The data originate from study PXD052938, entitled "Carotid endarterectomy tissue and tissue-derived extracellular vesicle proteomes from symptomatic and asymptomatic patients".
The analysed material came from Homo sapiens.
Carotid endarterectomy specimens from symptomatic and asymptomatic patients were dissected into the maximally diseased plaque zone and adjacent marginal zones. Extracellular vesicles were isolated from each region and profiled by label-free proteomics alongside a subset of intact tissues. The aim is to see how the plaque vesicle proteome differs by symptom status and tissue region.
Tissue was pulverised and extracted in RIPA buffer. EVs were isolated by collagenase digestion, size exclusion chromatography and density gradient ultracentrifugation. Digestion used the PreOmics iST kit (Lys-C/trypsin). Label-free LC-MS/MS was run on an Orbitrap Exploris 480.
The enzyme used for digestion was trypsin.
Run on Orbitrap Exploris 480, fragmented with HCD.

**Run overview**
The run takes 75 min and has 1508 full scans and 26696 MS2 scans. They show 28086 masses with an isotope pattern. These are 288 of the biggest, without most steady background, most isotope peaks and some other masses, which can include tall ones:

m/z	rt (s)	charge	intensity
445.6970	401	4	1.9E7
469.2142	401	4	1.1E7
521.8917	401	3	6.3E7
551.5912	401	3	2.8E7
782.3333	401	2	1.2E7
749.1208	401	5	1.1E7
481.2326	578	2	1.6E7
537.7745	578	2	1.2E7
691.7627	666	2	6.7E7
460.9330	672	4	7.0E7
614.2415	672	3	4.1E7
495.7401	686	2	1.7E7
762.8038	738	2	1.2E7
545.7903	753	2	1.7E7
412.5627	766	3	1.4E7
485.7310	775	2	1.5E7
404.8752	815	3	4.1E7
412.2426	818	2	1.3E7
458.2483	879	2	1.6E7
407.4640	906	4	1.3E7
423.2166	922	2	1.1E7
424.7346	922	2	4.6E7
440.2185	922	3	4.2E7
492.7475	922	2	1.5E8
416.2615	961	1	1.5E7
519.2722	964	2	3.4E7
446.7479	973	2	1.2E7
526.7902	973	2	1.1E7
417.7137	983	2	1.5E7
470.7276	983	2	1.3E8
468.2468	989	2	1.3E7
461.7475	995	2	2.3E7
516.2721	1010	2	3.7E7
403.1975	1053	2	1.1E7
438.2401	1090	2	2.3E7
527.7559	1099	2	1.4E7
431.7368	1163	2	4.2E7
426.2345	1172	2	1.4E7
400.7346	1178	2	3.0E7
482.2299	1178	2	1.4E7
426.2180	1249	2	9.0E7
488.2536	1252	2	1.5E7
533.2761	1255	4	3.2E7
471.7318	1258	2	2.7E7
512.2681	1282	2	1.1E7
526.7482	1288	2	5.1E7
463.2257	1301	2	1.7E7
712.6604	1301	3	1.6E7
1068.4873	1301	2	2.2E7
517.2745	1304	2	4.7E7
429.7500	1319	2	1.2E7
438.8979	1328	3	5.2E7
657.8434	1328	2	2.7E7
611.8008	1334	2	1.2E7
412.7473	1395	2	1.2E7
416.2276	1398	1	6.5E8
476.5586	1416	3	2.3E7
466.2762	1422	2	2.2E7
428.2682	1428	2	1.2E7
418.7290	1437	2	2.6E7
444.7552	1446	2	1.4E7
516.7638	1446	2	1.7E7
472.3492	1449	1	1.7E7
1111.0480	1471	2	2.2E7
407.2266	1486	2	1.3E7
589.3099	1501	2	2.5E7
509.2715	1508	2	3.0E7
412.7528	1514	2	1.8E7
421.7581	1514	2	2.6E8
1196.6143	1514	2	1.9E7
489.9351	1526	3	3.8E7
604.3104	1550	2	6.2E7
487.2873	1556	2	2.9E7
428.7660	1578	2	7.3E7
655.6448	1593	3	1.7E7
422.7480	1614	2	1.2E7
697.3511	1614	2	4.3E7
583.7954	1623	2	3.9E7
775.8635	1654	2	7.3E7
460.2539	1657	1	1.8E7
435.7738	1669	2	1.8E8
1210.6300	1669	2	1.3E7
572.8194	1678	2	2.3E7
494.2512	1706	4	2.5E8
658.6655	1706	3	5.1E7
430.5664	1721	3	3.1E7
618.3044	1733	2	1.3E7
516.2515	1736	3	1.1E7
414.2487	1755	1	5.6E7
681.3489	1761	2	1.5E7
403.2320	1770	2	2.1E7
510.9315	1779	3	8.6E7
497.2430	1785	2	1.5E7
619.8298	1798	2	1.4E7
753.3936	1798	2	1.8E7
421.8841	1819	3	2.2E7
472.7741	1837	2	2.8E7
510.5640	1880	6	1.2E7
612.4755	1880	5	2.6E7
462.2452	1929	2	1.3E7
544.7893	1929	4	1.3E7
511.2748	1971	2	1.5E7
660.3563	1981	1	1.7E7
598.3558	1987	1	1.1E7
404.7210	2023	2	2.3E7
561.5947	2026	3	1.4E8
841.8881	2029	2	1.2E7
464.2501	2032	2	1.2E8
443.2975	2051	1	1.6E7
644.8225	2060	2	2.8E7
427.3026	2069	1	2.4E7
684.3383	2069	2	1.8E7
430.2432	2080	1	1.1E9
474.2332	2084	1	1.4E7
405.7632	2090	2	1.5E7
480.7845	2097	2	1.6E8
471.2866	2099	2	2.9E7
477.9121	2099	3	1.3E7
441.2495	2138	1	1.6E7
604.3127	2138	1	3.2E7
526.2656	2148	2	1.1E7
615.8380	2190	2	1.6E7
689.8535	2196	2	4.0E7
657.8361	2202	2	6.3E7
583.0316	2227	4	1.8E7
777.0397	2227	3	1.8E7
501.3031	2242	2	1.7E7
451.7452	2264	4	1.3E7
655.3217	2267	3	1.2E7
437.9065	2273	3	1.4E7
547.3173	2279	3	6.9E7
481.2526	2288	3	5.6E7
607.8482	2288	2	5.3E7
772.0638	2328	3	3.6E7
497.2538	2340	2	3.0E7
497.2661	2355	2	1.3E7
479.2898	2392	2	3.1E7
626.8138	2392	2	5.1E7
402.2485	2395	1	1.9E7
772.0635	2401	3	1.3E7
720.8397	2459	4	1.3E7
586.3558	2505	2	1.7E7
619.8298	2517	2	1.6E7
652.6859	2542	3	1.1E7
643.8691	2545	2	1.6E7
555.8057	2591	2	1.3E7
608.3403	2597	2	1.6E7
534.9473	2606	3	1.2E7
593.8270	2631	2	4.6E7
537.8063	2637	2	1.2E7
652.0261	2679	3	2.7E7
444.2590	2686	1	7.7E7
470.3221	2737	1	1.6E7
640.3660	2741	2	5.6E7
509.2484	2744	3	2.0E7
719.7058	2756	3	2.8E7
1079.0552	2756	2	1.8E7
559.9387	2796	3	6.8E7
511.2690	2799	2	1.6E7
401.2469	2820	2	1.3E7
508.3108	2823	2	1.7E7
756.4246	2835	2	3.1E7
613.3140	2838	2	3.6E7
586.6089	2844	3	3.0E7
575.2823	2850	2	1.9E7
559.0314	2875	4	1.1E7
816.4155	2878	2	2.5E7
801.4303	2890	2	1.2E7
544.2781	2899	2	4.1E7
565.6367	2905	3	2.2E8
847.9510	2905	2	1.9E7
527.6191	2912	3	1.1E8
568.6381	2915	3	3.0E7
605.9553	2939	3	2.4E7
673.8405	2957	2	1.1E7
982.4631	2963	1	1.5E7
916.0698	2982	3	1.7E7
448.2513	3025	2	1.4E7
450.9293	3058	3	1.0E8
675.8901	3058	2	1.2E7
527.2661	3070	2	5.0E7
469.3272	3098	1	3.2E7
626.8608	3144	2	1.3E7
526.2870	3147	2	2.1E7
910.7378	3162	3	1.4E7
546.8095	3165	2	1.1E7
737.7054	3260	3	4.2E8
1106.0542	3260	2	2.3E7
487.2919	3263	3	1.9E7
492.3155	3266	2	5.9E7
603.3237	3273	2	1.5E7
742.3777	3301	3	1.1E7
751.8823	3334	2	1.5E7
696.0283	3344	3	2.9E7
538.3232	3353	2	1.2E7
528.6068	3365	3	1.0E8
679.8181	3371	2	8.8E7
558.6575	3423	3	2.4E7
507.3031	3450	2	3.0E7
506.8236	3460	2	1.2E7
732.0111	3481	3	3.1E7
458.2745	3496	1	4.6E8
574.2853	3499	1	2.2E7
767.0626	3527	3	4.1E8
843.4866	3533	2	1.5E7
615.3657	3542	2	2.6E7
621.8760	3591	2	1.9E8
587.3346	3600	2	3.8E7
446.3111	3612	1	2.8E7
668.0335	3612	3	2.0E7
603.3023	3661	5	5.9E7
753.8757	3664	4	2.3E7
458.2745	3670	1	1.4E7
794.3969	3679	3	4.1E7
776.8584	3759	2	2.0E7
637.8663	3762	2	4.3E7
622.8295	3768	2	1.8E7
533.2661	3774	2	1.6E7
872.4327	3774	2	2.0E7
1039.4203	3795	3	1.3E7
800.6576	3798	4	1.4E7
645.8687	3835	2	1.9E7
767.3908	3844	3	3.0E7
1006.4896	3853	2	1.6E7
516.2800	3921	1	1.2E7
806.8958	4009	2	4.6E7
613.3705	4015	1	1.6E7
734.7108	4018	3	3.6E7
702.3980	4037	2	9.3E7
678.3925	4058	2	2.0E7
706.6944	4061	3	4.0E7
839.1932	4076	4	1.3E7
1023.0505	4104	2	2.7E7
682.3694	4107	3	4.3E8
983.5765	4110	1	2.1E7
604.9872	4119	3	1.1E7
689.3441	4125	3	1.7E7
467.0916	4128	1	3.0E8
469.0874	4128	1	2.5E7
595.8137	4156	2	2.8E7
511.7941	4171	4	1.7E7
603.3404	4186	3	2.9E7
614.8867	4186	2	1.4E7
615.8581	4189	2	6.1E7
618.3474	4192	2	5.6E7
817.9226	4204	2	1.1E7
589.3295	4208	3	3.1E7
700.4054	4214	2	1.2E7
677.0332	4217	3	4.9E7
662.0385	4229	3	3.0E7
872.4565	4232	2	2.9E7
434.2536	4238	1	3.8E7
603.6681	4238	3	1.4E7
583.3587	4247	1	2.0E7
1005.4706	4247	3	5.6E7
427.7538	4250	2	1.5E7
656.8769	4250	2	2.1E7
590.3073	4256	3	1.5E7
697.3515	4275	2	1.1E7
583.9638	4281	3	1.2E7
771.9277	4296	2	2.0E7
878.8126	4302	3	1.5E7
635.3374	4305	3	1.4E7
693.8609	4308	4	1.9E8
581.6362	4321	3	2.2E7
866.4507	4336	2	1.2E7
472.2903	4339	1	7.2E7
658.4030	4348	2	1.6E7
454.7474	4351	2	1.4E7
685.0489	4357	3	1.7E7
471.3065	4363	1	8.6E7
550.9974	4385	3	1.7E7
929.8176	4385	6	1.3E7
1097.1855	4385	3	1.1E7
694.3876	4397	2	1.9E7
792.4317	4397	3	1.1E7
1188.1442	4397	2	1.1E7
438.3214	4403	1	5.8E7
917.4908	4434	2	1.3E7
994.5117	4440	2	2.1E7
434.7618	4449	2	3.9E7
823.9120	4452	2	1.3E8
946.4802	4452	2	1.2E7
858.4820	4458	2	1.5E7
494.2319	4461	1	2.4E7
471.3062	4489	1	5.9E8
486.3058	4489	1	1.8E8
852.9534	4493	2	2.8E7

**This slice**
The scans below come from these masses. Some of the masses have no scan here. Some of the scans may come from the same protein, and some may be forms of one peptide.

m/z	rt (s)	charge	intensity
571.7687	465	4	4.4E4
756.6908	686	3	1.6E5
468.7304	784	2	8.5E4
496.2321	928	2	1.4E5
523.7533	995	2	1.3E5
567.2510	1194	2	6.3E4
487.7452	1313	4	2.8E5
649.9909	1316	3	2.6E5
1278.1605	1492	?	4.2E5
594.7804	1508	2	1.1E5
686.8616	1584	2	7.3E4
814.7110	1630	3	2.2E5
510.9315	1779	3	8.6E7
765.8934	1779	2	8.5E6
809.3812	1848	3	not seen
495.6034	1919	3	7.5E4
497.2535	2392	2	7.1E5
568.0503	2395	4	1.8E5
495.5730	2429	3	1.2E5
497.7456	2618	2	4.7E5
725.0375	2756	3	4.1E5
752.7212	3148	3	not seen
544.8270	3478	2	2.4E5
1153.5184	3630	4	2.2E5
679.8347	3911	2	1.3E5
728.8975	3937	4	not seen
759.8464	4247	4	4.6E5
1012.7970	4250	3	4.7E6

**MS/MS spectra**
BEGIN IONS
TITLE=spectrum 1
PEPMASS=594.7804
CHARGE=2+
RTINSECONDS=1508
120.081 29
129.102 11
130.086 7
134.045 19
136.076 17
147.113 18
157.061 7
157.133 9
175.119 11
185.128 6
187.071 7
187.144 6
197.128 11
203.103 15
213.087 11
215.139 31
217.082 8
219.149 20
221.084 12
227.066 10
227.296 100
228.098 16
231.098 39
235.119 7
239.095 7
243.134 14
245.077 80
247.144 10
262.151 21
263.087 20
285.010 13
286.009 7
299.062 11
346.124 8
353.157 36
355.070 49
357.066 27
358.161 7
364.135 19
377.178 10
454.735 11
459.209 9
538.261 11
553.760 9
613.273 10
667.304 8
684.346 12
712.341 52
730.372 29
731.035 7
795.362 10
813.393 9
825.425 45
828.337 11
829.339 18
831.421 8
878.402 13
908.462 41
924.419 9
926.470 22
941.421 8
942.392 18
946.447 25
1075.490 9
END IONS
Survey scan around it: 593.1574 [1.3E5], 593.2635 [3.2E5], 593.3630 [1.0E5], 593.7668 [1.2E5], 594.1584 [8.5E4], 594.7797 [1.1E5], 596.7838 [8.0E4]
What each peak is: 134.045 = y1 | 263.087 = y2 | 364.135 = y3 | 353.157 = b3 | 613.273 = b5 | 712.341 = b6 | 825.425 = b7 | 926.470 = b8 | 245.077 = y2-H2O | 346.124 = y3-H2O | 459.209 = y4-H2O | 908.462 = b8-H2O | 454.735 = b8-H2O++ | 684.346 = a6 | 136.076 = Y immonium
Proposed peptide: SQHPYVLTED
Confidence: very strong, 99%
From: Collagen alpha-3(VI) chain (COL6A3, P12111)

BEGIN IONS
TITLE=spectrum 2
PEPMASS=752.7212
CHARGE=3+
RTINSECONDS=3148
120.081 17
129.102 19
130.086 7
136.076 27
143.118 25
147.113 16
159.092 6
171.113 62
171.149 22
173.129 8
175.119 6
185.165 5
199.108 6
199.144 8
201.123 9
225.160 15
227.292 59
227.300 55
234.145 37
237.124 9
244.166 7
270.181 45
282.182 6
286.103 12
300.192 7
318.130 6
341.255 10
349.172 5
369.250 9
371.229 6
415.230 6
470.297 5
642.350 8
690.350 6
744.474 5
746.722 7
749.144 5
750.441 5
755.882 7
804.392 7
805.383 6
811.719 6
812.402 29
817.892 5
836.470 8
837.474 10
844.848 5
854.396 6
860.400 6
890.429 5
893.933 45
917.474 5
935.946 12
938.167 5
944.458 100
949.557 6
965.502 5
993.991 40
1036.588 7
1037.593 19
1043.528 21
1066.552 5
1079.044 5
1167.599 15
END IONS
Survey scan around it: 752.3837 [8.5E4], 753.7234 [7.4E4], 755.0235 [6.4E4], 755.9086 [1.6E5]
What each peak is: 147.113 = y1 | 234.145 = y2 | 349.172 = y3 | 836.470 = y7 | 965.502 = y8 | 1066.552 = y9 | 1167.599 = y10 | 812.402 = y14++ | 893.933 = y15++ | 944.458 = y16++ | 993.991 = y17++ | 1043.528 = y18++ | 1079.044 = y19++ | 171.113 = b2 | 270.181 = b3 | 369.250 = b4 | 470.297 = b5 | 129.102 = y1-H2O | 130.086 = y1-NH3 | 935.946 = y16-NH3++ | 143.118 = a2 | 341.255 = a4 | 746.722 = precursor-H2O+++ | 171.149 = VV-CO internal | 173.129 = VT-CO internal | 199.144 = VV internal | 201.123 = VT internal | 282.182 = VVT-H2O internal | 300.192 = VVT internal | 371.229 = AVVT internal | 120.081 = F immonium | 136.076 = Y immonium
Proposed peptide: VAVVTYNNEVTTEIRFADSK
Confidence: very strong, 99%
From: Collagen alpha-3(VI) chain (COL6A3, P12111)

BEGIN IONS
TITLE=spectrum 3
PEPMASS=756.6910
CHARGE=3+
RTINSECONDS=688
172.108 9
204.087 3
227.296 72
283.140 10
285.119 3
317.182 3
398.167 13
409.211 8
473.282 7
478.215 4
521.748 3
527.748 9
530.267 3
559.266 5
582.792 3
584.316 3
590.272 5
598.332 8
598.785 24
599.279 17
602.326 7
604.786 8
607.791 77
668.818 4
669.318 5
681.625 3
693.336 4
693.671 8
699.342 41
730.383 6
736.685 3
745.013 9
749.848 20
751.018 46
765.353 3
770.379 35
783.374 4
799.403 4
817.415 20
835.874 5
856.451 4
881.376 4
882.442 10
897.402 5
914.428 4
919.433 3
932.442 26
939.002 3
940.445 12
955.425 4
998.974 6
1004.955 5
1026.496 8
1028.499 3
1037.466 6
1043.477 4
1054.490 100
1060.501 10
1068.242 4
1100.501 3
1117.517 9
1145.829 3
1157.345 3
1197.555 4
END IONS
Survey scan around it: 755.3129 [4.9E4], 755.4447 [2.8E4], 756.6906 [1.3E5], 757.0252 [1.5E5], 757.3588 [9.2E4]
What each peak is: 317.182 = y3 | 473.282 = y4 | 602.326 = y5 | 730.383 = y6 | 817.415 = y7 | 409.211 = y7++ | 932.442 = y8 | 1060.501 = y9 | 1117.517 = y10 | 559.266 = y10++ | 607.791 = y11++ | 749.848 = y14++ | 835.874 = y16++ | 998.974 = y19++ | 699.342 = y20+++ | 598.332 = b6 | 770.379 = b8 | 940.445 = b10 | 1054.490 = b11 | 527.748 = b11++ | 604.786 = b13++ | 668.818 = b14++ | 1004.955 = b20++ | 584.316 = y5-H2O | 799.403 = y7-H2O | 914.428 = y8-H2O | 1043.477 = y9-NH3 | 521.748 = y9-H2O++ | 1100.501 = y10-NH3 | 1197.555 = y11-NH3 | 598.785 = y11-H2O++ | 599.279 = y11-NH3++ | 1037.466 = b11-NH3 | 1026.496 = a11 | 751.018 = precursor-NH3+++ | 283.140 = PGQ internal | 285.119 = P[Oxidation]GN internal | 398.167 = PGQD internal | 669.318 = b14++ iso1
Proposed peptide: GDVGIRGDP[Oxidation]GNPGQDSQERGP[Oxidation]K
Confidence: moderate, 75%
From: Collagen alpha-3(VI) chain (COL6A3, P12111), if the peptide is right

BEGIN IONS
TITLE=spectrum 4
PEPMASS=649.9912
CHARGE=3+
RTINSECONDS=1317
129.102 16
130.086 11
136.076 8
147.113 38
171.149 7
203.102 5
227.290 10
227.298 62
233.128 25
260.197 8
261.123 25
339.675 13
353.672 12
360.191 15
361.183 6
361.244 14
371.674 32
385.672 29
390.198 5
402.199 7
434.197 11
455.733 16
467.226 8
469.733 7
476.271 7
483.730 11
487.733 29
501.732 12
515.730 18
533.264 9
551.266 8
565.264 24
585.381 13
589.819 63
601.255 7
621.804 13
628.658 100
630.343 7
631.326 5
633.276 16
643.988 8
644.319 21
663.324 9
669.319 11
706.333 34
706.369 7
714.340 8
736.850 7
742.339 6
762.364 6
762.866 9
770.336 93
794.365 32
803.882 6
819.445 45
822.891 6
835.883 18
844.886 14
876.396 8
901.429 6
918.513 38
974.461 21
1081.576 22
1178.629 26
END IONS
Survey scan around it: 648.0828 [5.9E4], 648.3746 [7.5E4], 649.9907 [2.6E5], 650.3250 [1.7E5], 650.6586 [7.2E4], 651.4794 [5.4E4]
What each peak is: 147.113 = y1 | 260.197 = y2 | 361.244 = y3 | 476.271 = y4 | 819.445 = y7 | 918.513 = y8 | 1081.576 = y9 | 1178.629 = y10 | 589.819 = y10++ | 633.276 = b5 | 770.336 = b6 | 385.672 = b6++ | 434.197 = b7++ | 515.730 = b8++ | 565.264 = b9++ | 621.804 = b10++ | 736.850 = b12++ | 794.365 = b13++ | 844.886 = b14++ | 901.429 = b15++ | 129.102 = y1-H2O | 130.086 = y1-NH3 | 706.333 = b6-CH4SO | 663.324 = b11-H2O++ | 835.883 = b14-H2O++ | 742.339 = a6 | 628.658 = precursor-CH4SO+++ | 643.988 = precursor-H2O+++ | 644.319 = precursor-NH3+++ | 233.128 = PY-CO internal | 261.123 = PY internal | 360.191 = PYV internal | 136.076 = Y immonium
Proposed peptide: NM[Oxidation]RSQHPYVLTEDTLK
Confidence: very strong, 99%
From: Collagen alpha-3(VI) chain (COL6A3, P12111)

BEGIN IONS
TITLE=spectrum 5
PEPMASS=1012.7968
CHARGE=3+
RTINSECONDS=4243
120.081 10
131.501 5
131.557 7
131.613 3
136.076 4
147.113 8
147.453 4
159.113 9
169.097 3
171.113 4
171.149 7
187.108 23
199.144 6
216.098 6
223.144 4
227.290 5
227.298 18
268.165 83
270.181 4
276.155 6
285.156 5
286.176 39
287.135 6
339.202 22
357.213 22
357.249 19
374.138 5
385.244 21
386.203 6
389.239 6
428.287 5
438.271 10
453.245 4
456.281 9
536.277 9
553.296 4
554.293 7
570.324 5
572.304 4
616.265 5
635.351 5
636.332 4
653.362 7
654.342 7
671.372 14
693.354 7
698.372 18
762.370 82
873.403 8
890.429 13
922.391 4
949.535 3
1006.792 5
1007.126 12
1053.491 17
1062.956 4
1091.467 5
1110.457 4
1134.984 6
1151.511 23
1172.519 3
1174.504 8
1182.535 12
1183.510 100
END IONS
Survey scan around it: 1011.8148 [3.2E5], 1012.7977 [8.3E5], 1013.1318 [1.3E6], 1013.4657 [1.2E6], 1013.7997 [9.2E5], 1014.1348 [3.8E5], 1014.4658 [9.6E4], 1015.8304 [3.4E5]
What each peak is: 147.113 = y1 | 276.155 = y2 | 389.239 = y3 | 536.277 = y4 | 762.370 = y6 | 890.429 = y7 | 1053.491 = y8 | 1182.535 = y9 | 1062.956 = y17++ | 1091.467 = y18++ | 1134.984 = y19++ | 1183.510 = y20++ | 187.108 = b2 | 286.176 = b3 | 385.244 = b4 | 456.281 = b5 | 570.324 = b6 | 671.372 = b7 | 698.372 = y6-CH4SO | 873.403 = y7-NH3 | 1151.511 = y20-CH4SO++ | 1174.504 = y20-H2O++ | 169.097 = b2-H2O | 268.165 = b3-H2O | 438.271 = b5-H2O | 553.296 = b6-NH3 | 653.362 = b7-H2O | 654.342 = b7-NH3 | 159.113 = a2 | 357.249 = a4 | 428.287 = a5 | 1006.792 = precursor-H2O+++ | 1007.126 = precursor-NH3+++ | 171.113 = VA internal | 171.149 = VV-CO internal | 199.144 = VV internal | 216.098 = NT internal | 270.181 = VVA internal | 285.156 = VAN internal | 287.135 = ANT internal | 357.213 = SVVA internal | 374.138 = PEM[Oxidation] internal | 386.203 = VANT internal | 616.265 = PEM[Oxidation]LE internal | 120.081 = F immonium | 136.076 = Y immonium
Proposed peptide: VSVVANTPSGPVEAFDFDEYQPEM[Oxidation]LEK, carrying a sodium ion in place of a proton (+21.982 Da) at an undetermined site
Confidence: strong, 90%
From: Collagen alpha-3(VI) chain (COL6A3, P12111)

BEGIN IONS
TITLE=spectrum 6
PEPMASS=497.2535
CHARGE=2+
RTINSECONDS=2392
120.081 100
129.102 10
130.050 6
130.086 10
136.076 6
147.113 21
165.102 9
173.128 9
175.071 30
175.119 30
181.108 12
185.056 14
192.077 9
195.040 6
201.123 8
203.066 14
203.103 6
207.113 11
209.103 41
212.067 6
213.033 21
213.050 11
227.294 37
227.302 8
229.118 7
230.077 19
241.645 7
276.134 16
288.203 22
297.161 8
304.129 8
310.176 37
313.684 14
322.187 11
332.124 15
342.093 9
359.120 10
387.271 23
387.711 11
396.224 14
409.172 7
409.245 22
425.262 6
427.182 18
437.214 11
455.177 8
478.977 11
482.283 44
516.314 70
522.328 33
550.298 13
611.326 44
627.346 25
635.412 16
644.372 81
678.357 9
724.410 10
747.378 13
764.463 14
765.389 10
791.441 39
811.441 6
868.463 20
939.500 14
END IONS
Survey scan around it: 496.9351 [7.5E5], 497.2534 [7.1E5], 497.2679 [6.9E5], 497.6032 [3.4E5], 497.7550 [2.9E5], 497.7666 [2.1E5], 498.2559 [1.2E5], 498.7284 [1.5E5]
What each peak is: 175.119 = y1 | 288.203 = y2 | 387.271 = y3 | 516.314 = y4 | 644.372 = y5 | 791.441 = y6 | 396.224 = y6++ | 203.066 = b2 | 627.346 = y5-NH3 | 313.684 = y5-H2O++ | 387.711 = y6-NH3++ | 185.056 = b2-H2O | 332.124 = b3-H2O | 175.071 = a2 | 201.123 = EV-CO internal | 229.118 = EV internal | 276.134 = FQ internal | 120.081 = F immonium
Proposed peptide: DSFQEVLR
Confidence: very strong, 99%
From: Collagen alpha-3(VI) chain (COL6A3, P12111)
Likely interfering peptide: AHLDIAGSLEGHLR [z=3] - 209.103 = b2 | 322.187 = b3 | 425.262 = y3 | 437.214 = b4 | 482.283 = y4 | 550.298 = b5 | 611.326 = y5 | 678.357 = b7 | 724.410 = y6 | 765.389 = b8 | 811.441 = y7 | 868.463 = y8 | 939.500 = y9

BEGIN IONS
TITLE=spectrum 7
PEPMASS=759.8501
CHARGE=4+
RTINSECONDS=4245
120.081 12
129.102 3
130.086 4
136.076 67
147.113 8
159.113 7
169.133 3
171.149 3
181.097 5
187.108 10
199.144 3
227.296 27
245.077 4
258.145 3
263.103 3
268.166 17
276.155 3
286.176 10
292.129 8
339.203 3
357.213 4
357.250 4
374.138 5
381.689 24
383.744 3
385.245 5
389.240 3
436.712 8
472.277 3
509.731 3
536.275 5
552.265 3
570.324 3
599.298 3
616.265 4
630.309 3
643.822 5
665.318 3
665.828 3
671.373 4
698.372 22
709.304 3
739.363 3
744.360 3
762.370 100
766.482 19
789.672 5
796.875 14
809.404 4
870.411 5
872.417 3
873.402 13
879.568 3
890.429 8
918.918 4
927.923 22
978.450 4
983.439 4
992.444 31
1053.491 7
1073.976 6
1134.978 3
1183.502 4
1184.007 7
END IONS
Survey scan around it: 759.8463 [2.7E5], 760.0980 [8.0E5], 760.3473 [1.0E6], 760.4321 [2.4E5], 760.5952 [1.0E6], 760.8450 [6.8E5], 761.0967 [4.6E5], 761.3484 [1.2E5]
The same neutral mass as scan 5, at another charge and at about the same time. The peaks in common include that scan's y2, y3, y4, y6, y7, y8, y19++ and y20++.
What each peak is: 147.113 = y1 | 276.155 = y2 | 389.240 = y3 | 536.275 = y4 | 665.318 = y5 | 762.370 = y6 | 381.689 = y6++ | 890.429 = y7 | 1053.491 = y8 | 1134.978 = y19++ | 1183.502 = y20++ | 187.108 = b2 | 286.176 = b3 | 385.245 = b4 | 570.324 = b6 | 671.373 = b7 | 129.102 = y1-H2O | 130.086 = y1-NH3 | 258.145 = y2-H2O | 472.277 = y4-CH4SO | 698.372 = y6-CH4SO | 744.360 = y6-H2O | 872.417 = y7-H2O | 873.402 = y7-NH3 | 436.712 = y7-H2O++ | 268.166 = b3-H2O | 159.113 = a2 | 357.250 = a4 | 171.149 = VV-CO internal | 199.144 = VV internal | 245.077 = DE internal | 263.103 = FD internal | 292.129 = YQ internal | 357.213 = SVVA internal | 374.138 = PEM[Oxidation] internal | 616.265 = PEM[Oxidation]LE internal | 120.081 = F immonium | 136.076 = Y immonium | 1184.007 = y20++ iso1
Proposed peptide: VSVVANTPSGPVEAFDFDEYQPEM[Oxidation]LEK with a sodium ion in place of a proton (+21.982 Da) (unlocalised)
Confidence: strong, 90%
From: Collagen alpha-3(VI) chain (COL6A3, P12111)

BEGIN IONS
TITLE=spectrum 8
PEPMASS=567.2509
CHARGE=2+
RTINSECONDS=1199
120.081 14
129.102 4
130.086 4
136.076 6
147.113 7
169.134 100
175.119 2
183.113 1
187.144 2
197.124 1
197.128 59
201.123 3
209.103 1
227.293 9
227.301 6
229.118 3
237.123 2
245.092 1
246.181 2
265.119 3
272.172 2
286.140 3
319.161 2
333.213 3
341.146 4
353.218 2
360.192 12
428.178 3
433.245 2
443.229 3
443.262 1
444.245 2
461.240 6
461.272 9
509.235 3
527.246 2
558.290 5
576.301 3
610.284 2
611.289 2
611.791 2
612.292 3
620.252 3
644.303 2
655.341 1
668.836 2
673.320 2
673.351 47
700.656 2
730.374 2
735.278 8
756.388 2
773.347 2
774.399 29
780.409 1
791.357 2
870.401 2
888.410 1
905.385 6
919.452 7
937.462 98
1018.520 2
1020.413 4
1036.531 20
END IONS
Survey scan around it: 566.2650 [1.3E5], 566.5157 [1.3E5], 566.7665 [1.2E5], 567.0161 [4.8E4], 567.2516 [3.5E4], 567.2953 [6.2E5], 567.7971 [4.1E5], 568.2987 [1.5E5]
What each peak is: 147.113 = y1 | 319.161 = y3 | 620.252 = y6 | 735.278 = y7 | 905.385 = y9 | 1020.413 = y10 | 229.118 = b2 | 286.140 = b3 | 129.102 = y1-H2O | 130.086 = y1-NH3 | 201.123 = a2
Proposed peptide: LDGLDGEDGDK
Confidence: strong, 90%
From: Collagen alpha-3(VI) chain (COL6A3, P12111)

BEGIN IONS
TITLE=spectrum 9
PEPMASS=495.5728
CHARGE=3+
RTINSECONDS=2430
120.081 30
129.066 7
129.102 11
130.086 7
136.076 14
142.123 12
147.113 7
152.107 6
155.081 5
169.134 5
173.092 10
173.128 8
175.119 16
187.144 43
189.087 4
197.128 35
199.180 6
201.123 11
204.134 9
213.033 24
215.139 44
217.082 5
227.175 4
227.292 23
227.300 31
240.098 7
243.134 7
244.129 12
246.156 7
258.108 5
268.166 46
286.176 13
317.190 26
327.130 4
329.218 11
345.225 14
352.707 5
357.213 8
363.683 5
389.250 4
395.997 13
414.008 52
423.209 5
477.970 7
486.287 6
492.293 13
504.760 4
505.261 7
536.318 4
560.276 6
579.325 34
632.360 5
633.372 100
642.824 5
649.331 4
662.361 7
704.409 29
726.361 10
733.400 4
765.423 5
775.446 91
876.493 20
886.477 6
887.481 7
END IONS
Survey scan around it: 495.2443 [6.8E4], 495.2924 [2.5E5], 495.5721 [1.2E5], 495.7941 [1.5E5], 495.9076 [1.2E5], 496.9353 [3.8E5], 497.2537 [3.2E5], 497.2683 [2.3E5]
What each peak is: 175.119 = y1 | 246.156 = y2 | 345.225 = y3 | 492.293 = y4 | 579.325 = y5 | 726.361 = y6 | 363.683 = y6++ | 258.108 = b2 | 662.361 = y6-CH4SO | 733.400 = y7-CH4SO | 240.098 = b2-H2O | 327.130 = b3-H2O | 120.081 = F immonium
Proposed peptide: Q[Deamidated]QSLETAM[Oxidation]SFVAR
Confidence: weak, 60%
Other possibilities: QQ[Deamidated]SLETAM[Oxidation]SFVAR - very weak, 30%
Same sequence; the site is what is uncertain.
From: Collagen alpha-3(VI) chain (COL6A3, P12111)

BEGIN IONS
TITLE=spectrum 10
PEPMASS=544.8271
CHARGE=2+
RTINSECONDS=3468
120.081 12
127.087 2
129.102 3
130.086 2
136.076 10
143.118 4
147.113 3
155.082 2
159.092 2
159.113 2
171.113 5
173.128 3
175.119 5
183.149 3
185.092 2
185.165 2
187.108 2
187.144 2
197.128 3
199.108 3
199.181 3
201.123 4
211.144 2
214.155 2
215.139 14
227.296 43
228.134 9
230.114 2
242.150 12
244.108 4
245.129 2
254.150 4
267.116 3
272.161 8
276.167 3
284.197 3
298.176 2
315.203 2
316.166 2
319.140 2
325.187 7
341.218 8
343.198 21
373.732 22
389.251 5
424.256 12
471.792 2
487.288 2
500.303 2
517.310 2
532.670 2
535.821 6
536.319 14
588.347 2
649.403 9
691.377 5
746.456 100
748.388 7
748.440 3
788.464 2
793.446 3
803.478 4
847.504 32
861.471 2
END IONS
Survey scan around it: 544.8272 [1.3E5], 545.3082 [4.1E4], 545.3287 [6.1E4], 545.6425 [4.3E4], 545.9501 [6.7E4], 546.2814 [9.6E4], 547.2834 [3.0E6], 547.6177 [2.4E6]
What each peak is: 175.119 = y1 | 276.167 = y2 | 389.251 = y3 | 536.319 = y4 | 649.403 = y5 | 746.456 = y6 | 373.732 = y6++ | 847.504 = y7 | 424.256 = y7++ | 242.150 = b3 | 343.198 = b4 | 471.792 = y8-H2O++ | 500.303 = y9-H2O++ | 325.187 = b4-H2O | 214.155 = a3 | 315.203 = a4 | 535.821 = precursor-H2O++ | 143.118 = GI-CO internal | 171.113 = GI internal | 183.149 = PL-CO internal | 187.144 = IT-CO internal | 197.128 = IT-H2O internal | 199.108 = TP internal | 211.144 = PL internal | 215.139 = IT internal | 254.150 = GIT-H2O internal | 272.161 = GIT internal | 120.081 = F immonium
Proposed peptide: AGITPLFLTR
Confidence: very strong, 99%
From: Collagen alpha-3(VI) chain (COL6A3, P12111)

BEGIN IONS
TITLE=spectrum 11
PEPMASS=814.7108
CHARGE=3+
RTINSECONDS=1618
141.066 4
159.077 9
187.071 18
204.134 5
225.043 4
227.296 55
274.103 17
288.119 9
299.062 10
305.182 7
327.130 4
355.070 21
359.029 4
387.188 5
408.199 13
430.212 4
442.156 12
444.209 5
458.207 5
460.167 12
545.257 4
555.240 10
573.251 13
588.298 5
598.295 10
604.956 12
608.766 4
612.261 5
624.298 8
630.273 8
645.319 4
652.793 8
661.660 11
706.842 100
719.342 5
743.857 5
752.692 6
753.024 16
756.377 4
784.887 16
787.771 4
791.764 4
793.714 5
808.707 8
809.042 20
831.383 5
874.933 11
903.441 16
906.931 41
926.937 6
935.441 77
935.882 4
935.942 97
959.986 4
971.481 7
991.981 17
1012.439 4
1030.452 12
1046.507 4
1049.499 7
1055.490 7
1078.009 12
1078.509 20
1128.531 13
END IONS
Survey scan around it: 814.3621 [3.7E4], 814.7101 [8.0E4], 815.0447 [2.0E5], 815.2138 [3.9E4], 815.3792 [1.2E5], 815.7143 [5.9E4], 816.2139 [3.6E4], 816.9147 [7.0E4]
What each peak is: 204.134 = y2 | 305.182 = y3 | 588.298 = y6 | 645.319 = y7 | 408.199 = y9++ | 971.481 = y11 | 706.842 = y15++ | 756.377 = y16++ | 784.887 = y17++ | 906.931 = y19++ | 935.441 = y20++ | 991.981 = y21++ | 1049.499 = y22++ | 1078.009 = y23++ | 1128.531 = y24++ | 752.692 = y24+++ | 187.071 = b2 | 288.119 = b3 | 460.167 = b5 | 573.251 = b6 | 630.273 = b7 | 1030.452 = b11 | 874.933 = y19-CH4SO++ | 903.441 = y20-CH4SO++ | 926.937 = y20-NH3++ | 959.986 = y21-CH4SO++ | 327.130 = b4-H2O | 442.156 = b5-H2O | 555.240 = b6-H2O | 612.261 = b7-H2O | 1012.439 = b11-H2O | 159.077 = a2 | 545.257 = a6 | 808.707 = precursor-H2O+++ | 809.042 = precursor-NH3+++ | 274.103 = TGD internal | 387.188 = TGDL internal | 598.295 = P[Oxidation]GRDGV internal | 935.942 = y20++ iso1 | 1078.509 = y23++ iso1
Proposed peptide: GETGDLGPM[Oxidation]GVP[Oxidation]GRDGVP[Oxidation]GGPGETGK
Confidence: weak, 50%
Other possibilities: GETGDLGP[Oxidation]MGVP[Oxidation]GRDGVP[Oxidation]GGPGETGK - very weak, 20%
Same sequence; the site is what is uncertain.
From: Collagen alpha-3(VI) chain (COL6A3, P12111), if the peptide is right

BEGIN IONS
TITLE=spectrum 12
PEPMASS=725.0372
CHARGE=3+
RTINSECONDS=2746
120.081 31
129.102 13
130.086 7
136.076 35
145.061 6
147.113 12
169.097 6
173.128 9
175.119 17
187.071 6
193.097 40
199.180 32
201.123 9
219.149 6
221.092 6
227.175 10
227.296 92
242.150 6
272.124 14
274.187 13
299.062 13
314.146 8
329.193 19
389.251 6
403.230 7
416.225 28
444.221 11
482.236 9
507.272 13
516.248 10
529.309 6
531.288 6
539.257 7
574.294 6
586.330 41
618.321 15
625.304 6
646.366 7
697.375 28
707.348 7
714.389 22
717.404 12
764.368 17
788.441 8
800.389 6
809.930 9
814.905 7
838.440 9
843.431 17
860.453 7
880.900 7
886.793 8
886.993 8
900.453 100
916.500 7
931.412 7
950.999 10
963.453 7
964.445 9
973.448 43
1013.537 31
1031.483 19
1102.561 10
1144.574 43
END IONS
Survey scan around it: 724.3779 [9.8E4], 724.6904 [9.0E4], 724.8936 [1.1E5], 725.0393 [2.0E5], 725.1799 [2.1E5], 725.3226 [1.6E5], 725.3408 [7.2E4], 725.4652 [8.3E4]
What each peak is: 175.119 = y1 | 329.193 = y3 | 416.225 = y4 | 529.309 = y5 | 586.330 = y6 | 714.389 = y7 | 843.431 = y8 | 900.453 = y9 | 1013.537 = y10 | 507.272 = y10++ | 314.146 = b4 | 482.236 = b6 | 539.257 = b7 | 707.348 = b9 | 764.368 = b10
Proposed peptide: GAQGPAGPAGP[Oxidation]P[Oxidation]GLIGEQGISGPR
Confidence: weak, 50%
Other possibilities: GAQGPAGP[Oxidation]AGPP[Oxidation]GLIGEQGISGPR - very weak, 5%
Same sequence; the site is what is uncertain.
From: Collagen alpha-3(VI) chain (COL6A3, P12111), if the peptide is right

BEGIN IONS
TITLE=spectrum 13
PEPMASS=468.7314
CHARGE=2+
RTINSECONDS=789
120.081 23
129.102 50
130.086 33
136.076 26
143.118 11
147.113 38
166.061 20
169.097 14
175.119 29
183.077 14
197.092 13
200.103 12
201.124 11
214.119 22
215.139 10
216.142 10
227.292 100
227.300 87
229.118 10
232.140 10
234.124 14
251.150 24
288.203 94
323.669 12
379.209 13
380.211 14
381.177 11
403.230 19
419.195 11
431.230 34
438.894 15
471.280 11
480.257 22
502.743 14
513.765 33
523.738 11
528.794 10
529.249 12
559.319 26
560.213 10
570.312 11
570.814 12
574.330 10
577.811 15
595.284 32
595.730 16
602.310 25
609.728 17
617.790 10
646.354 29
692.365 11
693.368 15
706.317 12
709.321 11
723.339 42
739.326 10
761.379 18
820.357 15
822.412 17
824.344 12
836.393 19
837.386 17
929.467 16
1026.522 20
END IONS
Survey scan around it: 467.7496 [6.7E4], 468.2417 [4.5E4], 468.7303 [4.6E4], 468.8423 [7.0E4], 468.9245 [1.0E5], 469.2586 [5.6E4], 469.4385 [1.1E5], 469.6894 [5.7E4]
What each peak is: 175.119 = y1 | 232.140 = y2 | 379.209 = y3 | 480.257 = y4 | 595.284 = y5 | 723.339 = y6 | 837.386 = y7 | 419.195 = y7++ | 214.119 = b2 | 706.317 = y6-NH3 | 820.357 = y7-NH3 | 197.092 = b2-NH3 | 120.081 = F immonium
Proposed peptide: VNQDTFGR
Confidence: very strong, 99%
From: Collagen alpha-3(VI) chain (COL6A3, P12111)

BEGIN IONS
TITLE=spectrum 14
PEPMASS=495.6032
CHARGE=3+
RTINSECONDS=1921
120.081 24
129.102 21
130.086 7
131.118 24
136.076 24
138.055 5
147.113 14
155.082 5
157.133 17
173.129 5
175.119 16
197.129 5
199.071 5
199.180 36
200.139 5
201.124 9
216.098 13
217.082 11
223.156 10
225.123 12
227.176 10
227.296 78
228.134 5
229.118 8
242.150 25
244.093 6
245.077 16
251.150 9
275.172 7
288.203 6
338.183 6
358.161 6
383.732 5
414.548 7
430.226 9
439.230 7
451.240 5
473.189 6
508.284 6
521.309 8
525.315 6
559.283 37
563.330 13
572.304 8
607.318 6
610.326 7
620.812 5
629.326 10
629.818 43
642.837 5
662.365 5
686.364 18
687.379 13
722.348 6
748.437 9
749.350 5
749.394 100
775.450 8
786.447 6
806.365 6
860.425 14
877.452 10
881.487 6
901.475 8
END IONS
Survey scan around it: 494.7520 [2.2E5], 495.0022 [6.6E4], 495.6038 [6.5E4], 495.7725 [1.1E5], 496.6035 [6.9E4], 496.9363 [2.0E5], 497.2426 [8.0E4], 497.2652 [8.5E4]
What each peak is: 175.119 = y1 | 559.283 = y5 | 687.379 = y6 | 786.447 = y7 | 901.475 = y8 | 451.240 = y8++ | 572.304 = y10++ | 629.818 = y11++ | 686.364 = y12++ | 227.176 = b2 | 620.812 = y11-H2O++ | 199.180 = a2 | 358.161 = IDE internal | 473.189 = DELN[Deamidated] internal
Proposed peptide: IIDELN[Deamidated]VKPEGTR
Confidence: very strong, 99%
From: Collagen alpha-3(VI) chain (COL6A3, P12111)

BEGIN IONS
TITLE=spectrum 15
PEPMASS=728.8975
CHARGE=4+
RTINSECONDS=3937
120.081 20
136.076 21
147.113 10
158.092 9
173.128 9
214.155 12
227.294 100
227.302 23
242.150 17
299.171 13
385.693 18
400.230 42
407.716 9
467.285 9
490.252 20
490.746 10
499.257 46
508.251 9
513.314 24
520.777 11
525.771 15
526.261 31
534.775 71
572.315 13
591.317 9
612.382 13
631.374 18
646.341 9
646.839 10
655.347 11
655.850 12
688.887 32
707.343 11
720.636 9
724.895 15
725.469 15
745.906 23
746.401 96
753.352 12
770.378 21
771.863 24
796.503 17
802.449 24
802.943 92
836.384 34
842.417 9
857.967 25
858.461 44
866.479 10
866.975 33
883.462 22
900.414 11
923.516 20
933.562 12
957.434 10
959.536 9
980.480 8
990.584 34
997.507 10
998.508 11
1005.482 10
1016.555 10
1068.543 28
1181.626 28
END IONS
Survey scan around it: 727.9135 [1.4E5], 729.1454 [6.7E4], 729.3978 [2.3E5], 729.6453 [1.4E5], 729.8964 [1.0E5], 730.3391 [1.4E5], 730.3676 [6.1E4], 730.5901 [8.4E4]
What each peak is: 400.230 = y4 | 513.314 = y5 | 612.382 = y6 | 725.469 = y7 | 796.503 = y8 | 933.562 = y9 | 467.285 = y9++ | 990.584 = y10 | 631.374 = y13++ | 688.887 = y14++ | 745.906 = y15++ | 802.449 = y16++ | 866.479 = y17++ | 770.378 = b6 | 385.693 = b6++ | 883.462 = b7 | 997.507 = b8 | 499.257 = b8++ | 1068.543 = b9 | 534.775 = b9++ | 1181.626 = b10 | 591.317 = b10++ | 655.347 = b11++ | 158.092 = y1-NH3 | 857.967 = y17-NH3++ | 753.352 = b6-NH3 | 980.480 = b8-NH3 | 490.252 = b8-H2O++ | 490.746 = b8-NH3++ | 525.771 = b9-H2O++ | 526.261 = b9-NH3++ | 646.341 = b11-H2O++ | 646.839 = b11-NH3++ | 214.155 = QL-CO internal | 242.150 = QL internal | 299.171 = INA internal | 655.850 = b11++ iso1 | 998.508 = b8 iso1
Proposed peptide: QEDRQLINALQINN[Deamidated]TAVGHALVLPAGR
Confidence: strong, 90%
Other possibilities: QEDRQLINALQIN[Deamidated]NTAVGHALVLPAGR - very weak, 5%
Same sequence; the site is what is uncertain.
From: Collagen alpha-3(VI) chain (COL6A3, P12111)

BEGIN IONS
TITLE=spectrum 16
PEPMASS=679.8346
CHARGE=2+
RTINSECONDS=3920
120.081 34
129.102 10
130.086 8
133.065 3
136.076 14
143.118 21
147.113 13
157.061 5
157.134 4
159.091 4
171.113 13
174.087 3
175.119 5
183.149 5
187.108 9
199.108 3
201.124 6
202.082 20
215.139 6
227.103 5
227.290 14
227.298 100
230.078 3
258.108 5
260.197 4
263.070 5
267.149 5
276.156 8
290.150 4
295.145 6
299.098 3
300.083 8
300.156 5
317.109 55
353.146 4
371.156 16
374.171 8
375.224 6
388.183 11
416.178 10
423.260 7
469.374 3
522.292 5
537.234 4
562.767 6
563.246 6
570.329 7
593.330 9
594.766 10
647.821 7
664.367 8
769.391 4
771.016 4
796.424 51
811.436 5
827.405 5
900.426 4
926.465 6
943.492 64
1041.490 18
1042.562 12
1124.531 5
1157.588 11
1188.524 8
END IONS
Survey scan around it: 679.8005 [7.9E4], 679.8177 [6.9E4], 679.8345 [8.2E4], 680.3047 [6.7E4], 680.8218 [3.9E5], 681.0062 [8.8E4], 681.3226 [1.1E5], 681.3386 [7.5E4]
What each peak is: 147.113 = y1 | 260.197 = y2 | 423.260 = y3 | 570.329 = y4 | 796.424 = y6 | 943.492 = y7 | 1042.562 = y8 | 1157.588 = y9 | 202.082 = b2 | 317.109 = b3 | 416.178 = b4 | 563.246 = b5 | 129.102 = y1-H2O | 130.086 = y1-NH3 | 926.465 = y7-NH3 | 299.098 = b3-H2O | 300.083 = b3-NH3 | 174.087 = a2 | 388.183 = a4 | 199.108 = PE-CO internal | 227.103 = PE internal | 230.078 = ND internal | 374.171 = FPE internal | 537.234 = PEFY internal | 120.081 = F immonium | 136.076 = Y immonium
Proposed peptide: SNDVFPEFYLK
Confidence: very strong, 99%
From: Collagen alpha-3(VI) chain (COL6A3, P12111)

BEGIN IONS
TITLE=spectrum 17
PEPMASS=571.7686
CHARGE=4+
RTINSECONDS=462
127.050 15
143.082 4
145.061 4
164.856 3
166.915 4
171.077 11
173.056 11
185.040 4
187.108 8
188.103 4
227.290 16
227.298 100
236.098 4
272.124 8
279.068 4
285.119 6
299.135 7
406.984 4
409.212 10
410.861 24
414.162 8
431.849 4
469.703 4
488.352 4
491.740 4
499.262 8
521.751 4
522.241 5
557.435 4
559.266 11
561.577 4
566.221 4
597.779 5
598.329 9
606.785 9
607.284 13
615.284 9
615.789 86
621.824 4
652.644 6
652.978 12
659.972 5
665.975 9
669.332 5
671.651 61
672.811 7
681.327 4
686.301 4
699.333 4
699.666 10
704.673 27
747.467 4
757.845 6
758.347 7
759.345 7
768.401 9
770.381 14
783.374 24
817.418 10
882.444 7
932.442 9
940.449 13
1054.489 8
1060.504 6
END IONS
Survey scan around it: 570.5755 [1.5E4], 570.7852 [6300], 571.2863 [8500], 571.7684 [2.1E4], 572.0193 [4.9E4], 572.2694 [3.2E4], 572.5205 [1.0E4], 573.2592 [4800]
What each peak is: 817.418 = y7 | 409.212 = y7++ | 932.442 = y8 | 1060.504 = y9 | 559.266 = y10++ | 615.789 = y11++ | 410.861 = y11+++ | 672.811 = y12++ | 757.845 = y14++ | 652.644 = y18+++ | 671.651 = y19+++ | 704.673 = y20+++ | 173.056 = b2 | 272.124 = b3 | 598.329 = b6 | 770.381 = b8 | 940.449 = b10 | 1054.489 = b11 | 521.751 = y9-H2O++ | 522.241 = y9-NH3++ | 606.785 = y11-H2O++ | 145.061 = a2 | 143.082 = P[Oxidation]G-CO internal | 171.077 = P[Oxidation]G internal | 285.119 = P[Oxidation]GN internal | 299.135 = P[Oxidation]GQ internal | 414.162 = P[Oxidation]GQD internal | 607.284 = y11-H2O++ iso1 | 652.978 = y18+++ iso1 | 758.347 = y14++ iso1
Proposed peptide: GDVGIRGDP[Oxidation]GNP[Oxidation]GQDSQERGP[Oxidation]K
Confidence: moderate, 75%
From: Collagen alpha-3(VI) chain (COL6A3, P12111), if the peptide is right

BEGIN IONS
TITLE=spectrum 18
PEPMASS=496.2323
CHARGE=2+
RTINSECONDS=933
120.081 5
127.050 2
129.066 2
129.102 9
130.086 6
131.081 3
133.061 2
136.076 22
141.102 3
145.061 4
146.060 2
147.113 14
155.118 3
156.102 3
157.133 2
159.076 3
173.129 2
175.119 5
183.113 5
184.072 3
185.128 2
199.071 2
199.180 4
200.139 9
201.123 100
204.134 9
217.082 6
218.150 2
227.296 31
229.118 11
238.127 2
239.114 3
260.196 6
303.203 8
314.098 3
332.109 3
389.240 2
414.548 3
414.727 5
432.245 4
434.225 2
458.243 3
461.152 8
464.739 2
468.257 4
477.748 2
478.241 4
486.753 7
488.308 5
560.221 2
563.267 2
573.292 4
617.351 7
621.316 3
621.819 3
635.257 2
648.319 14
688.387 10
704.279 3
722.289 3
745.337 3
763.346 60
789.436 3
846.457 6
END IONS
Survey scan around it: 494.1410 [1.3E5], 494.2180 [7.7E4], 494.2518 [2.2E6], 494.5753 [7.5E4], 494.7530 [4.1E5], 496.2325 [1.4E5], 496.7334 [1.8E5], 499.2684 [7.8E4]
What each peak is: 147.113 = y1 | 204.134 = y2 | 303.203 = y3 | 432.245 = y4 | 648.319 = y6 | 763.346 = y7 | 229.118 = b2 | 560.221 = b5 | 129.102 = y1-H2O | 130.086 = y1-NH3 | 745.337 = y7-H2O | 201.123 = a2 | 199.071 = SE-H2O internal | 217.082 = SE internal | 314.098 = DSE-H2O internal | 332.109 = DSE internal | 461.152 = DSEE internal
Proposed peptide: N[Deamidated]IDSEEVGK
Confidence: very strong, 98%
From: Collagen alpha-3(VI) chain (COL6A3, P12111)

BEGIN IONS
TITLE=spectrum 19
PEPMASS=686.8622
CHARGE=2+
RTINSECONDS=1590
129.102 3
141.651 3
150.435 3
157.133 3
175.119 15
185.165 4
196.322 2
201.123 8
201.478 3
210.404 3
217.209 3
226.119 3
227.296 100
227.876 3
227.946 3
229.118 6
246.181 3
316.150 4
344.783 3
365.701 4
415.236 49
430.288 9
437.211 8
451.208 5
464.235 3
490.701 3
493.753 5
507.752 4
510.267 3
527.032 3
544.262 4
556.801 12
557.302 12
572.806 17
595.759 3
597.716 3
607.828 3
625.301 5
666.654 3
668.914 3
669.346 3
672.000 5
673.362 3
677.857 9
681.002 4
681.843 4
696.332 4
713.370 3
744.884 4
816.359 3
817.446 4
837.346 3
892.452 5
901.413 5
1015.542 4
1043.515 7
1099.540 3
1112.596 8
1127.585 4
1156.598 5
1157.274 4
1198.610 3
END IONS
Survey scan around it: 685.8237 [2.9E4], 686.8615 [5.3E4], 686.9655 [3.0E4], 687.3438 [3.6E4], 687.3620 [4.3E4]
What each peak is: 175.119 = y1 | 430.288 = y3 | 365.701 = y6++ | 415.236 = y7++ | 572.806 = y10++ | 229.118 = b2 | 316.150 = b3 | 544.262 = b5 | 1099.540 = b10 | 1198.610 = b11 | 713.370 = y6-NH3 | 464.235 = y8-NH3++ | 1127.585 = y10-NH3 | 201.123 = a2 | 677.857 = precursor-H2O++
Proposed peptide: VESLDVGQDRVR
Confidence: very strong, 99%
From: Collagen alpha-3(VI) chain (COL6A3, P12111)

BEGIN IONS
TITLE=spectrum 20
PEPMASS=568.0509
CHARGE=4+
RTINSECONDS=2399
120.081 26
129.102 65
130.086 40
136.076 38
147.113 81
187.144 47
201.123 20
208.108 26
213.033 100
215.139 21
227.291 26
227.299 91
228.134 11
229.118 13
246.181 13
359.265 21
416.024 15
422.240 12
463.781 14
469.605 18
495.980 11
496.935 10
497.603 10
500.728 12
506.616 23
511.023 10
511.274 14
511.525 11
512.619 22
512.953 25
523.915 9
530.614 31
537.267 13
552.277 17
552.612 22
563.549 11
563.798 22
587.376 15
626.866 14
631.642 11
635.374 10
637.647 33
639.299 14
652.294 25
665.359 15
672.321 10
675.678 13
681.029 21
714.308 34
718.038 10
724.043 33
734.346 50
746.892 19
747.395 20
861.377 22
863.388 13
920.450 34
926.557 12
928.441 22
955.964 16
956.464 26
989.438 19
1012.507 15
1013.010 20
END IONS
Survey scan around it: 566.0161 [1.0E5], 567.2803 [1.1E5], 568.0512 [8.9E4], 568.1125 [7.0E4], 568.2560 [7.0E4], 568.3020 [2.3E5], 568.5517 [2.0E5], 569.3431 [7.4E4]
What each peak is: 147.113 = y1 | 246.181 = y2 | 359.265 = y3 | 587.376 = y5 | 926.557 = y8 | 463.781 = y8++ | 635.374 = y11++ | 469.605 = y12+++ | 512.619 = y13+++ | 681.029 = y17+++ | 511.023 = y17++++ | 724.043 = y18+++ | 229.118 = b2 | 734.346 = b6 | 863.388 = b7 | 500.728 = b8++ | 672.321 = b11++ | 523.915 = b13+++ | 955.964 = b16++ | 637.647 = b16+++ | 1012.507 = b17++ | 129.102 = y1-H2O | 130.086 = y1-NH3 | 626.866 = y11-NH3++ | 201.123 = a2 | 563.549 = precursor-H2O++++ | 563.798 = precursor-NH3++++ | 120.081 = F immonium | 511.274 = y17++++ iso1 | 511.525 = y17++++ iso2 | 512.953 = y13+++ iso1 | 956.464 = b16++ iso1 | 1013.010 = b17++ iso1
Proposed peptide: VESRFDEHQSKPEILN[Deamidated]LVK
Confidence: very strong, 98%
From: Collagen alpha-3(VI) chain (COL6A3, P12111)

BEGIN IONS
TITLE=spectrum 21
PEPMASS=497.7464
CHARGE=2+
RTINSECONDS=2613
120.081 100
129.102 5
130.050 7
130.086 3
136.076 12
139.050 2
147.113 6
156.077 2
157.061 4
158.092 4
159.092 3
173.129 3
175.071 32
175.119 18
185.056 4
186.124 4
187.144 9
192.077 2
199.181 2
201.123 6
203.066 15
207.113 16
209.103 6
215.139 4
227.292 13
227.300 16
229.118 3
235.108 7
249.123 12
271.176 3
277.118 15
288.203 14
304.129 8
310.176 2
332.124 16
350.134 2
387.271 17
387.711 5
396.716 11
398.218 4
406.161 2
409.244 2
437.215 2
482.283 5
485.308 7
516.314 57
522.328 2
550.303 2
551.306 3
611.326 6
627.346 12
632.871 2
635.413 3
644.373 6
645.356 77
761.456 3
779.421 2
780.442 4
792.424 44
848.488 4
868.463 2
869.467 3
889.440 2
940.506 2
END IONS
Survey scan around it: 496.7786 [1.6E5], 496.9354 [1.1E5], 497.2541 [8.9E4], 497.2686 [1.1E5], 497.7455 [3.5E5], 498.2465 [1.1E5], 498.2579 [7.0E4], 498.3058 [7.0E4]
Against scan 6, this peptide measures about 0.99 Da heavier. The peaks in common include scan 6's b2, y1, y2, y3 and y4. Shifted by that mass, divided by the ion's charge: scan 6's y5 to 645.356, y6 to 792.424, y6++ to 396.716.
What each peak is: 175.119 = y1 | 288.203 = y2 | 387.271 = y3 | 516.314 = y4 | 645.356 = y5 | 792.424 = y6 | 396.716 = y6++ | 203.066 = b2 | 350.134 = b3 | 158.092 = y1-NH3 | 271.176 = y2-NH3 | 627.346 = y5-H2O | 387.711 = y6-H2O++ | 185.056 = b2-H2O | 332.124 = b3-H2O | 175.071 = a2 | 201.123 = EV-CO internal | 207.113 = SF-CO internal | 229.118 = EV internal | 235.108 = SF internal | 249.123 = FQ[Deamidated]-CO internal | 277.118 = FQ[Deamidated] internal | 406.161 = FQ[Deamidated]E internal | 120.081 = F immonium
Proposed peptide: DSFQ[Deamidated]EVLR
Confidence: very strong, 99%
From: Collagen alpha-3(VI) chain (COL6A3, P12111)

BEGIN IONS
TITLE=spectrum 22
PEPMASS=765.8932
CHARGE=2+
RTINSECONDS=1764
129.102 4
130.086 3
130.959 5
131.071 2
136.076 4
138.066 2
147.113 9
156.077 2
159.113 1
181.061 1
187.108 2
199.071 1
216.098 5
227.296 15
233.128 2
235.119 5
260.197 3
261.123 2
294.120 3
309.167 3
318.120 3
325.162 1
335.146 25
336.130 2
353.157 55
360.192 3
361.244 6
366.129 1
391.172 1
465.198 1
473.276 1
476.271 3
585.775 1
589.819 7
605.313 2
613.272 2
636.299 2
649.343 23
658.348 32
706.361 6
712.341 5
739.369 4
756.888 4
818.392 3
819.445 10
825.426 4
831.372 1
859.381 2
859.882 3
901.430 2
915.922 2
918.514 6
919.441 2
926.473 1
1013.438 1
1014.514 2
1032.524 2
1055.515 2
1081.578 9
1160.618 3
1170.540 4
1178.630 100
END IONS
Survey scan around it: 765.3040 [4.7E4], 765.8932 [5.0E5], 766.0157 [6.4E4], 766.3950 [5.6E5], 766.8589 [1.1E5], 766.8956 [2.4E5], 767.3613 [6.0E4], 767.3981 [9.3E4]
Relative to scan 1, this peptide measures about 342.23 Da heavier. Recurring here: scan 1's b3, b5, b6, b7 and b8. Shifted by that mass: scan 1's y1 to 476.271 (y4 here), y2 to 605.313 (y5 here), y3 to 706.361 (y6 here).
What each peak is: 147.113 = y1 | 260.197 = y2 | 361.244 = y3 | 476.271 = y4 | 605.313 = y5 | 706.361 = y6 | 819.445 = y7 | 918.514 = y8 | 1081.578 = y9 | 1178.630 = y10 | 589.819 = y10++ | 658.348 = y11++ | 216.098 = b2 | 353.157 = b3 | 613.272 = b5 | 712.341 = b6 | 825.426 = b7 | 926.473 = b8 | 1055.515 = b9 | 1170.540 = b10 | 585.775 = b10++ | 636.299 = b11++ | 129.102 = y1-H2O | 130.086 = y1-NH3 | 1160.618 = y10-H2O | 649.343 = y11-H2O++ | 199.071 = b2-NH3 | 335.146 = b3-H2O | 336.130 = b3-NH3 | 325.162 = a3 | 756.888 = precursor-H2O++ | 233.128 = PY-CO internal | 235.119 = HP internal | 261.123 = PY internal | 360.192 = PYV internal | 473.276 = PYVL internal | 136.076 = Y immonium
Proposed peptide: SQHPYVLTEDTLK
Confidence: very strong, 99%
From: Collagen alpha-3(VI) chain (COL6A3, P12111)

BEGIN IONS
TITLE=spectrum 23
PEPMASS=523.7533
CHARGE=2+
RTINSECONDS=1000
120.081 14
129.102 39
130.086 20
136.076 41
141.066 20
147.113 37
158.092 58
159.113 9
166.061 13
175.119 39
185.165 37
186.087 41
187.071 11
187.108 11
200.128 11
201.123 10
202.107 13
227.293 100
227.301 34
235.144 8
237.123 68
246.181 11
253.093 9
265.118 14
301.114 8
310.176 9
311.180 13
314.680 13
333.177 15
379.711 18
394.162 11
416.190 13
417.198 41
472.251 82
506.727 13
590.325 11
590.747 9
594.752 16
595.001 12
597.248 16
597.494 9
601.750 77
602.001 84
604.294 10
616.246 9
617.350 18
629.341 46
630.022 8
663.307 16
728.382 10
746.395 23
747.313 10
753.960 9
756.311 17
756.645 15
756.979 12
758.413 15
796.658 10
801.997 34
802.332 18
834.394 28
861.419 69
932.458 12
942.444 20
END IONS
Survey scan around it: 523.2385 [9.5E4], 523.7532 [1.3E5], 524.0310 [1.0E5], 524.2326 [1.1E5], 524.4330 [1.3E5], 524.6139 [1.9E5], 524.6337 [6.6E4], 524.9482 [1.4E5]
What each peak is: 147.113 = y1 | 246.181 = y2 | 617.350 = y5 | 746.395 = y6 | 861.419 = y7 | 932.458 = y8 | 186.087 = b2 | 301.114 = b3 | 129.102 = y1-H2O | 130.086 = y1-NH3 | 728.382 = y6-H2O | 158.092 = a2
Proposed peptide: NADQ[Deamidated]EELVK
Confidence: very strong, 99%
From: Collagen alpha-3(VI) chain (COL6A3, P12111)

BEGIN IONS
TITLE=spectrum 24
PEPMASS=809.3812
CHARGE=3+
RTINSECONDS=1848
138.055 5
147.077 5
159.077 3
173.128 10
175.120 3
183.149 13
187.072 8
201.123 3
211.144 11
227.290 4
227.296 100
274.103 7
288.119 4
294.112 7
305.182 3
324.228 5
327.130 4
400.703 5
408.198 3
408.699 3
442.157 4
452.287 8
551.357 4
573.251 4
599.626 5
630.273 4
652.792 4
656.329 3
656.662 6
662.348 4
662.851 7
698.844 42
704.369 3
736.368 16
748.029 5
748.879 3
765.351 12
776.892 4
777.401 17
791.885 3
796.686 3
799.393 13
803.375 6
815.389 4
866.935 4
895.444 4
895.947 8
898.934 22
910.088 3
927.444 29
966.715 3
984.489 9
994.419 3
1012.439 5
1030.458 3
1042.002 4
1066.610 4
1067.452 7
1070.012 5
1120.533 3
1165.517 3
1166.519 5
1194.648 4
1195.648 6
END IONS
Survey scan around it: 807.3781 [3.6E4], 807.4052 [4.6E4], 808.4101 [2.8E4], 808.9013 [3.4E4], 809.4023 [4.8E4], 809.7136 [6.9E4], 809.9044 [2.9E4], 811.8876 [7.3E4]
What each peak is: 305.182 = y3 | 815.389 = y9 | 408.198 = y9++ | 698.844 = y15++ | 776.892 = y17++ | 898.934 = y19++ | 927.444 = y20++ | 1070.012 = y23++ | 1120.533 = y24++ | 187.072 = b2 | 288.119 = b3 | 573.251 = b6 | 630.273 = b7 | 1030.458 = b11 | 866.935 = y19-CH4SO++ | 895.444 = y20-CH4SO++ | 327.130 = b4-H2O | 442.157 = b5-H2O | 1012.439 = b11-H2O | 1166.519 = b13-H2O | 159.077 = a2 | 803.375 = precursor-H2O+++ | 274.103 = TGD internal | 408.699 = y9++ iso1 | 895.947 = y20-CH4SO++ iso1
Proposed peptide: GETGDLGPM[Oxidation]GVPGRDGVP[Oxidation]GGPGETGK
Confidence: very weak, 15%
Other possibilities: GETGDLGPM[Oxidation]GVPGRDGVPGGP[Oxidation]GETGK - very weak, 15%; GETGDLGPM[Oxidation]GVP[Oxidation]GRDGVPGGPGETGK - very weak, 5%
Same sequence; the site is what is uncertain.
From: Collagen alpha-3(VI) chain (COL6A3, P12111), if the peptide is right

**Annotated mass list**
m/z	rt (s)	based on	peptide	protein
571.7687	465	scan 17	GDVGIRGDP[Oxidation]GNP[Oxidation]GQDSQERGP[Oxidation]K (uncertain)	COL6A3, if the peptide is right
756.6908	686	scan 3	GDVGIRGDP[Oxidation]GNPGQDSQERGP[Oxidation]K (uncertain)	COL6A3, if the peptide is right
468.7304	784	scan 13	VNQDTFGR	COL6A3
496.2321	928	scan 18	N[Deamidated]IDSEEVGK	COL6A3
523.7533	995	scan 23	NADQ[Deamidated]EELVK	COL6A3
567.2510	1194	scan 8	LDGLDGEDGDK	COL6A3
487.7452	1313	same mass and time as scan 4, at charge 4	NM[Oxidation]RSQHPYVLTEDTLK	COL6A3
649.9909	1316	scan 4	NM[Oxidation]RSQHPYVLTEDTLK	COL6A3
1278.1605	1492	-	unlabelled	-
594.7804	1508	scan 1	SQHPYVLTED	COL6A3
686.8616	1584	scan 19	VESLDVGQDRVR	COL6A3
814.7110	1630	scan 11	GETGDLGPM[Oxidation]GVP[Oxidation]GRDGVP[Oxidation]GGPGETGK (uncertain)	COL6A3, if the peptide is right
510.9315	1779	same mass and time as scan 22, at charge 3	SQHPYVLTEDTLK	COL6A3
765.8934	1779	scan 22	SQHPYVLTEDTLK	COL6A3
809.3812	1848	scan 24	GETGDLGPM[Oxidation]GVPGRDGVP[Oxidation]GGPGETGK (only a guess)	COL6A3, if the peptide is right
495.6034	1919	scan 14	IIDELN[Deamidated]VKPEGTR	COL6A3
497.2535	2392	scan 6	DSFQEVLR	COL6A3
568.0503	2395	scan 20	VESRFDEHQSKPEILN[Deamidated]LVK	COL6A3
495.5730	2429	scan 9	Q[Deamidated]QSLETAM[Oxidation]SFVAR (site uncertain)	COL6A3
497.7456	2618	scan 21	DSFQ[Deamidated]EVLR	COL6A3
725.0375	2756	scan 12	GAQGPAGPAGP[Oxidation]P[Oxidation]GLIGEQGISGPR (uncertain)	COL6A3, if the peptide is right
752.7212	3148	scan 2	VAVVTYNNEVTTEIRFADSK	COL6A3
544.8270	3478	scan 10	AGITPLFLTR	COL6A3
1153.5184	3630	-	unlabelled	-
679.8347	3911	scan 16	SNDVFPEFYLK	COL6A3
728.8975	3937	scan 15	QEDRQLINALQINN[Deamidated]TAVGHALVLPAGR (site uncertain)	COL6A3
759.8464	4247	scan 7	VSVVANTPSGPVEAFDFDEYQPEM[Oxidation]LEK plus a sodium ion in place of a proton (+21.982 Da), site not determined	COL6A3
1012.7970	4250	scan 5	VSVVANTPSGPVEAFDFDEYQPEM[Oxidation]LEK + a sodium ion in place of a proton (+21.982 Da) (site open)	COL6A3

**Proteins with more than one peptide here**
- Scans 1, 2, 4, 5, 6, 7, 8, 9, 10, 13, 14, 15, 16, 18, 19, 20, 21, 22 and 23: 17 peptides of Collagen alpha-3(VI) chain (COL6A3, P12111). These scans cover residues 862-874, 886-904, 1055-1066, 1372-1380, 1481-1491, 1653-1660, 1780-1788, 1887-1913, 1916-1931, 2111-2121, 2413-2420, 2445-2464, 2484-2496 and 2536-2572 of its 3177 residues. Scans 3, 11, 12, 17 and 24 may belong here too.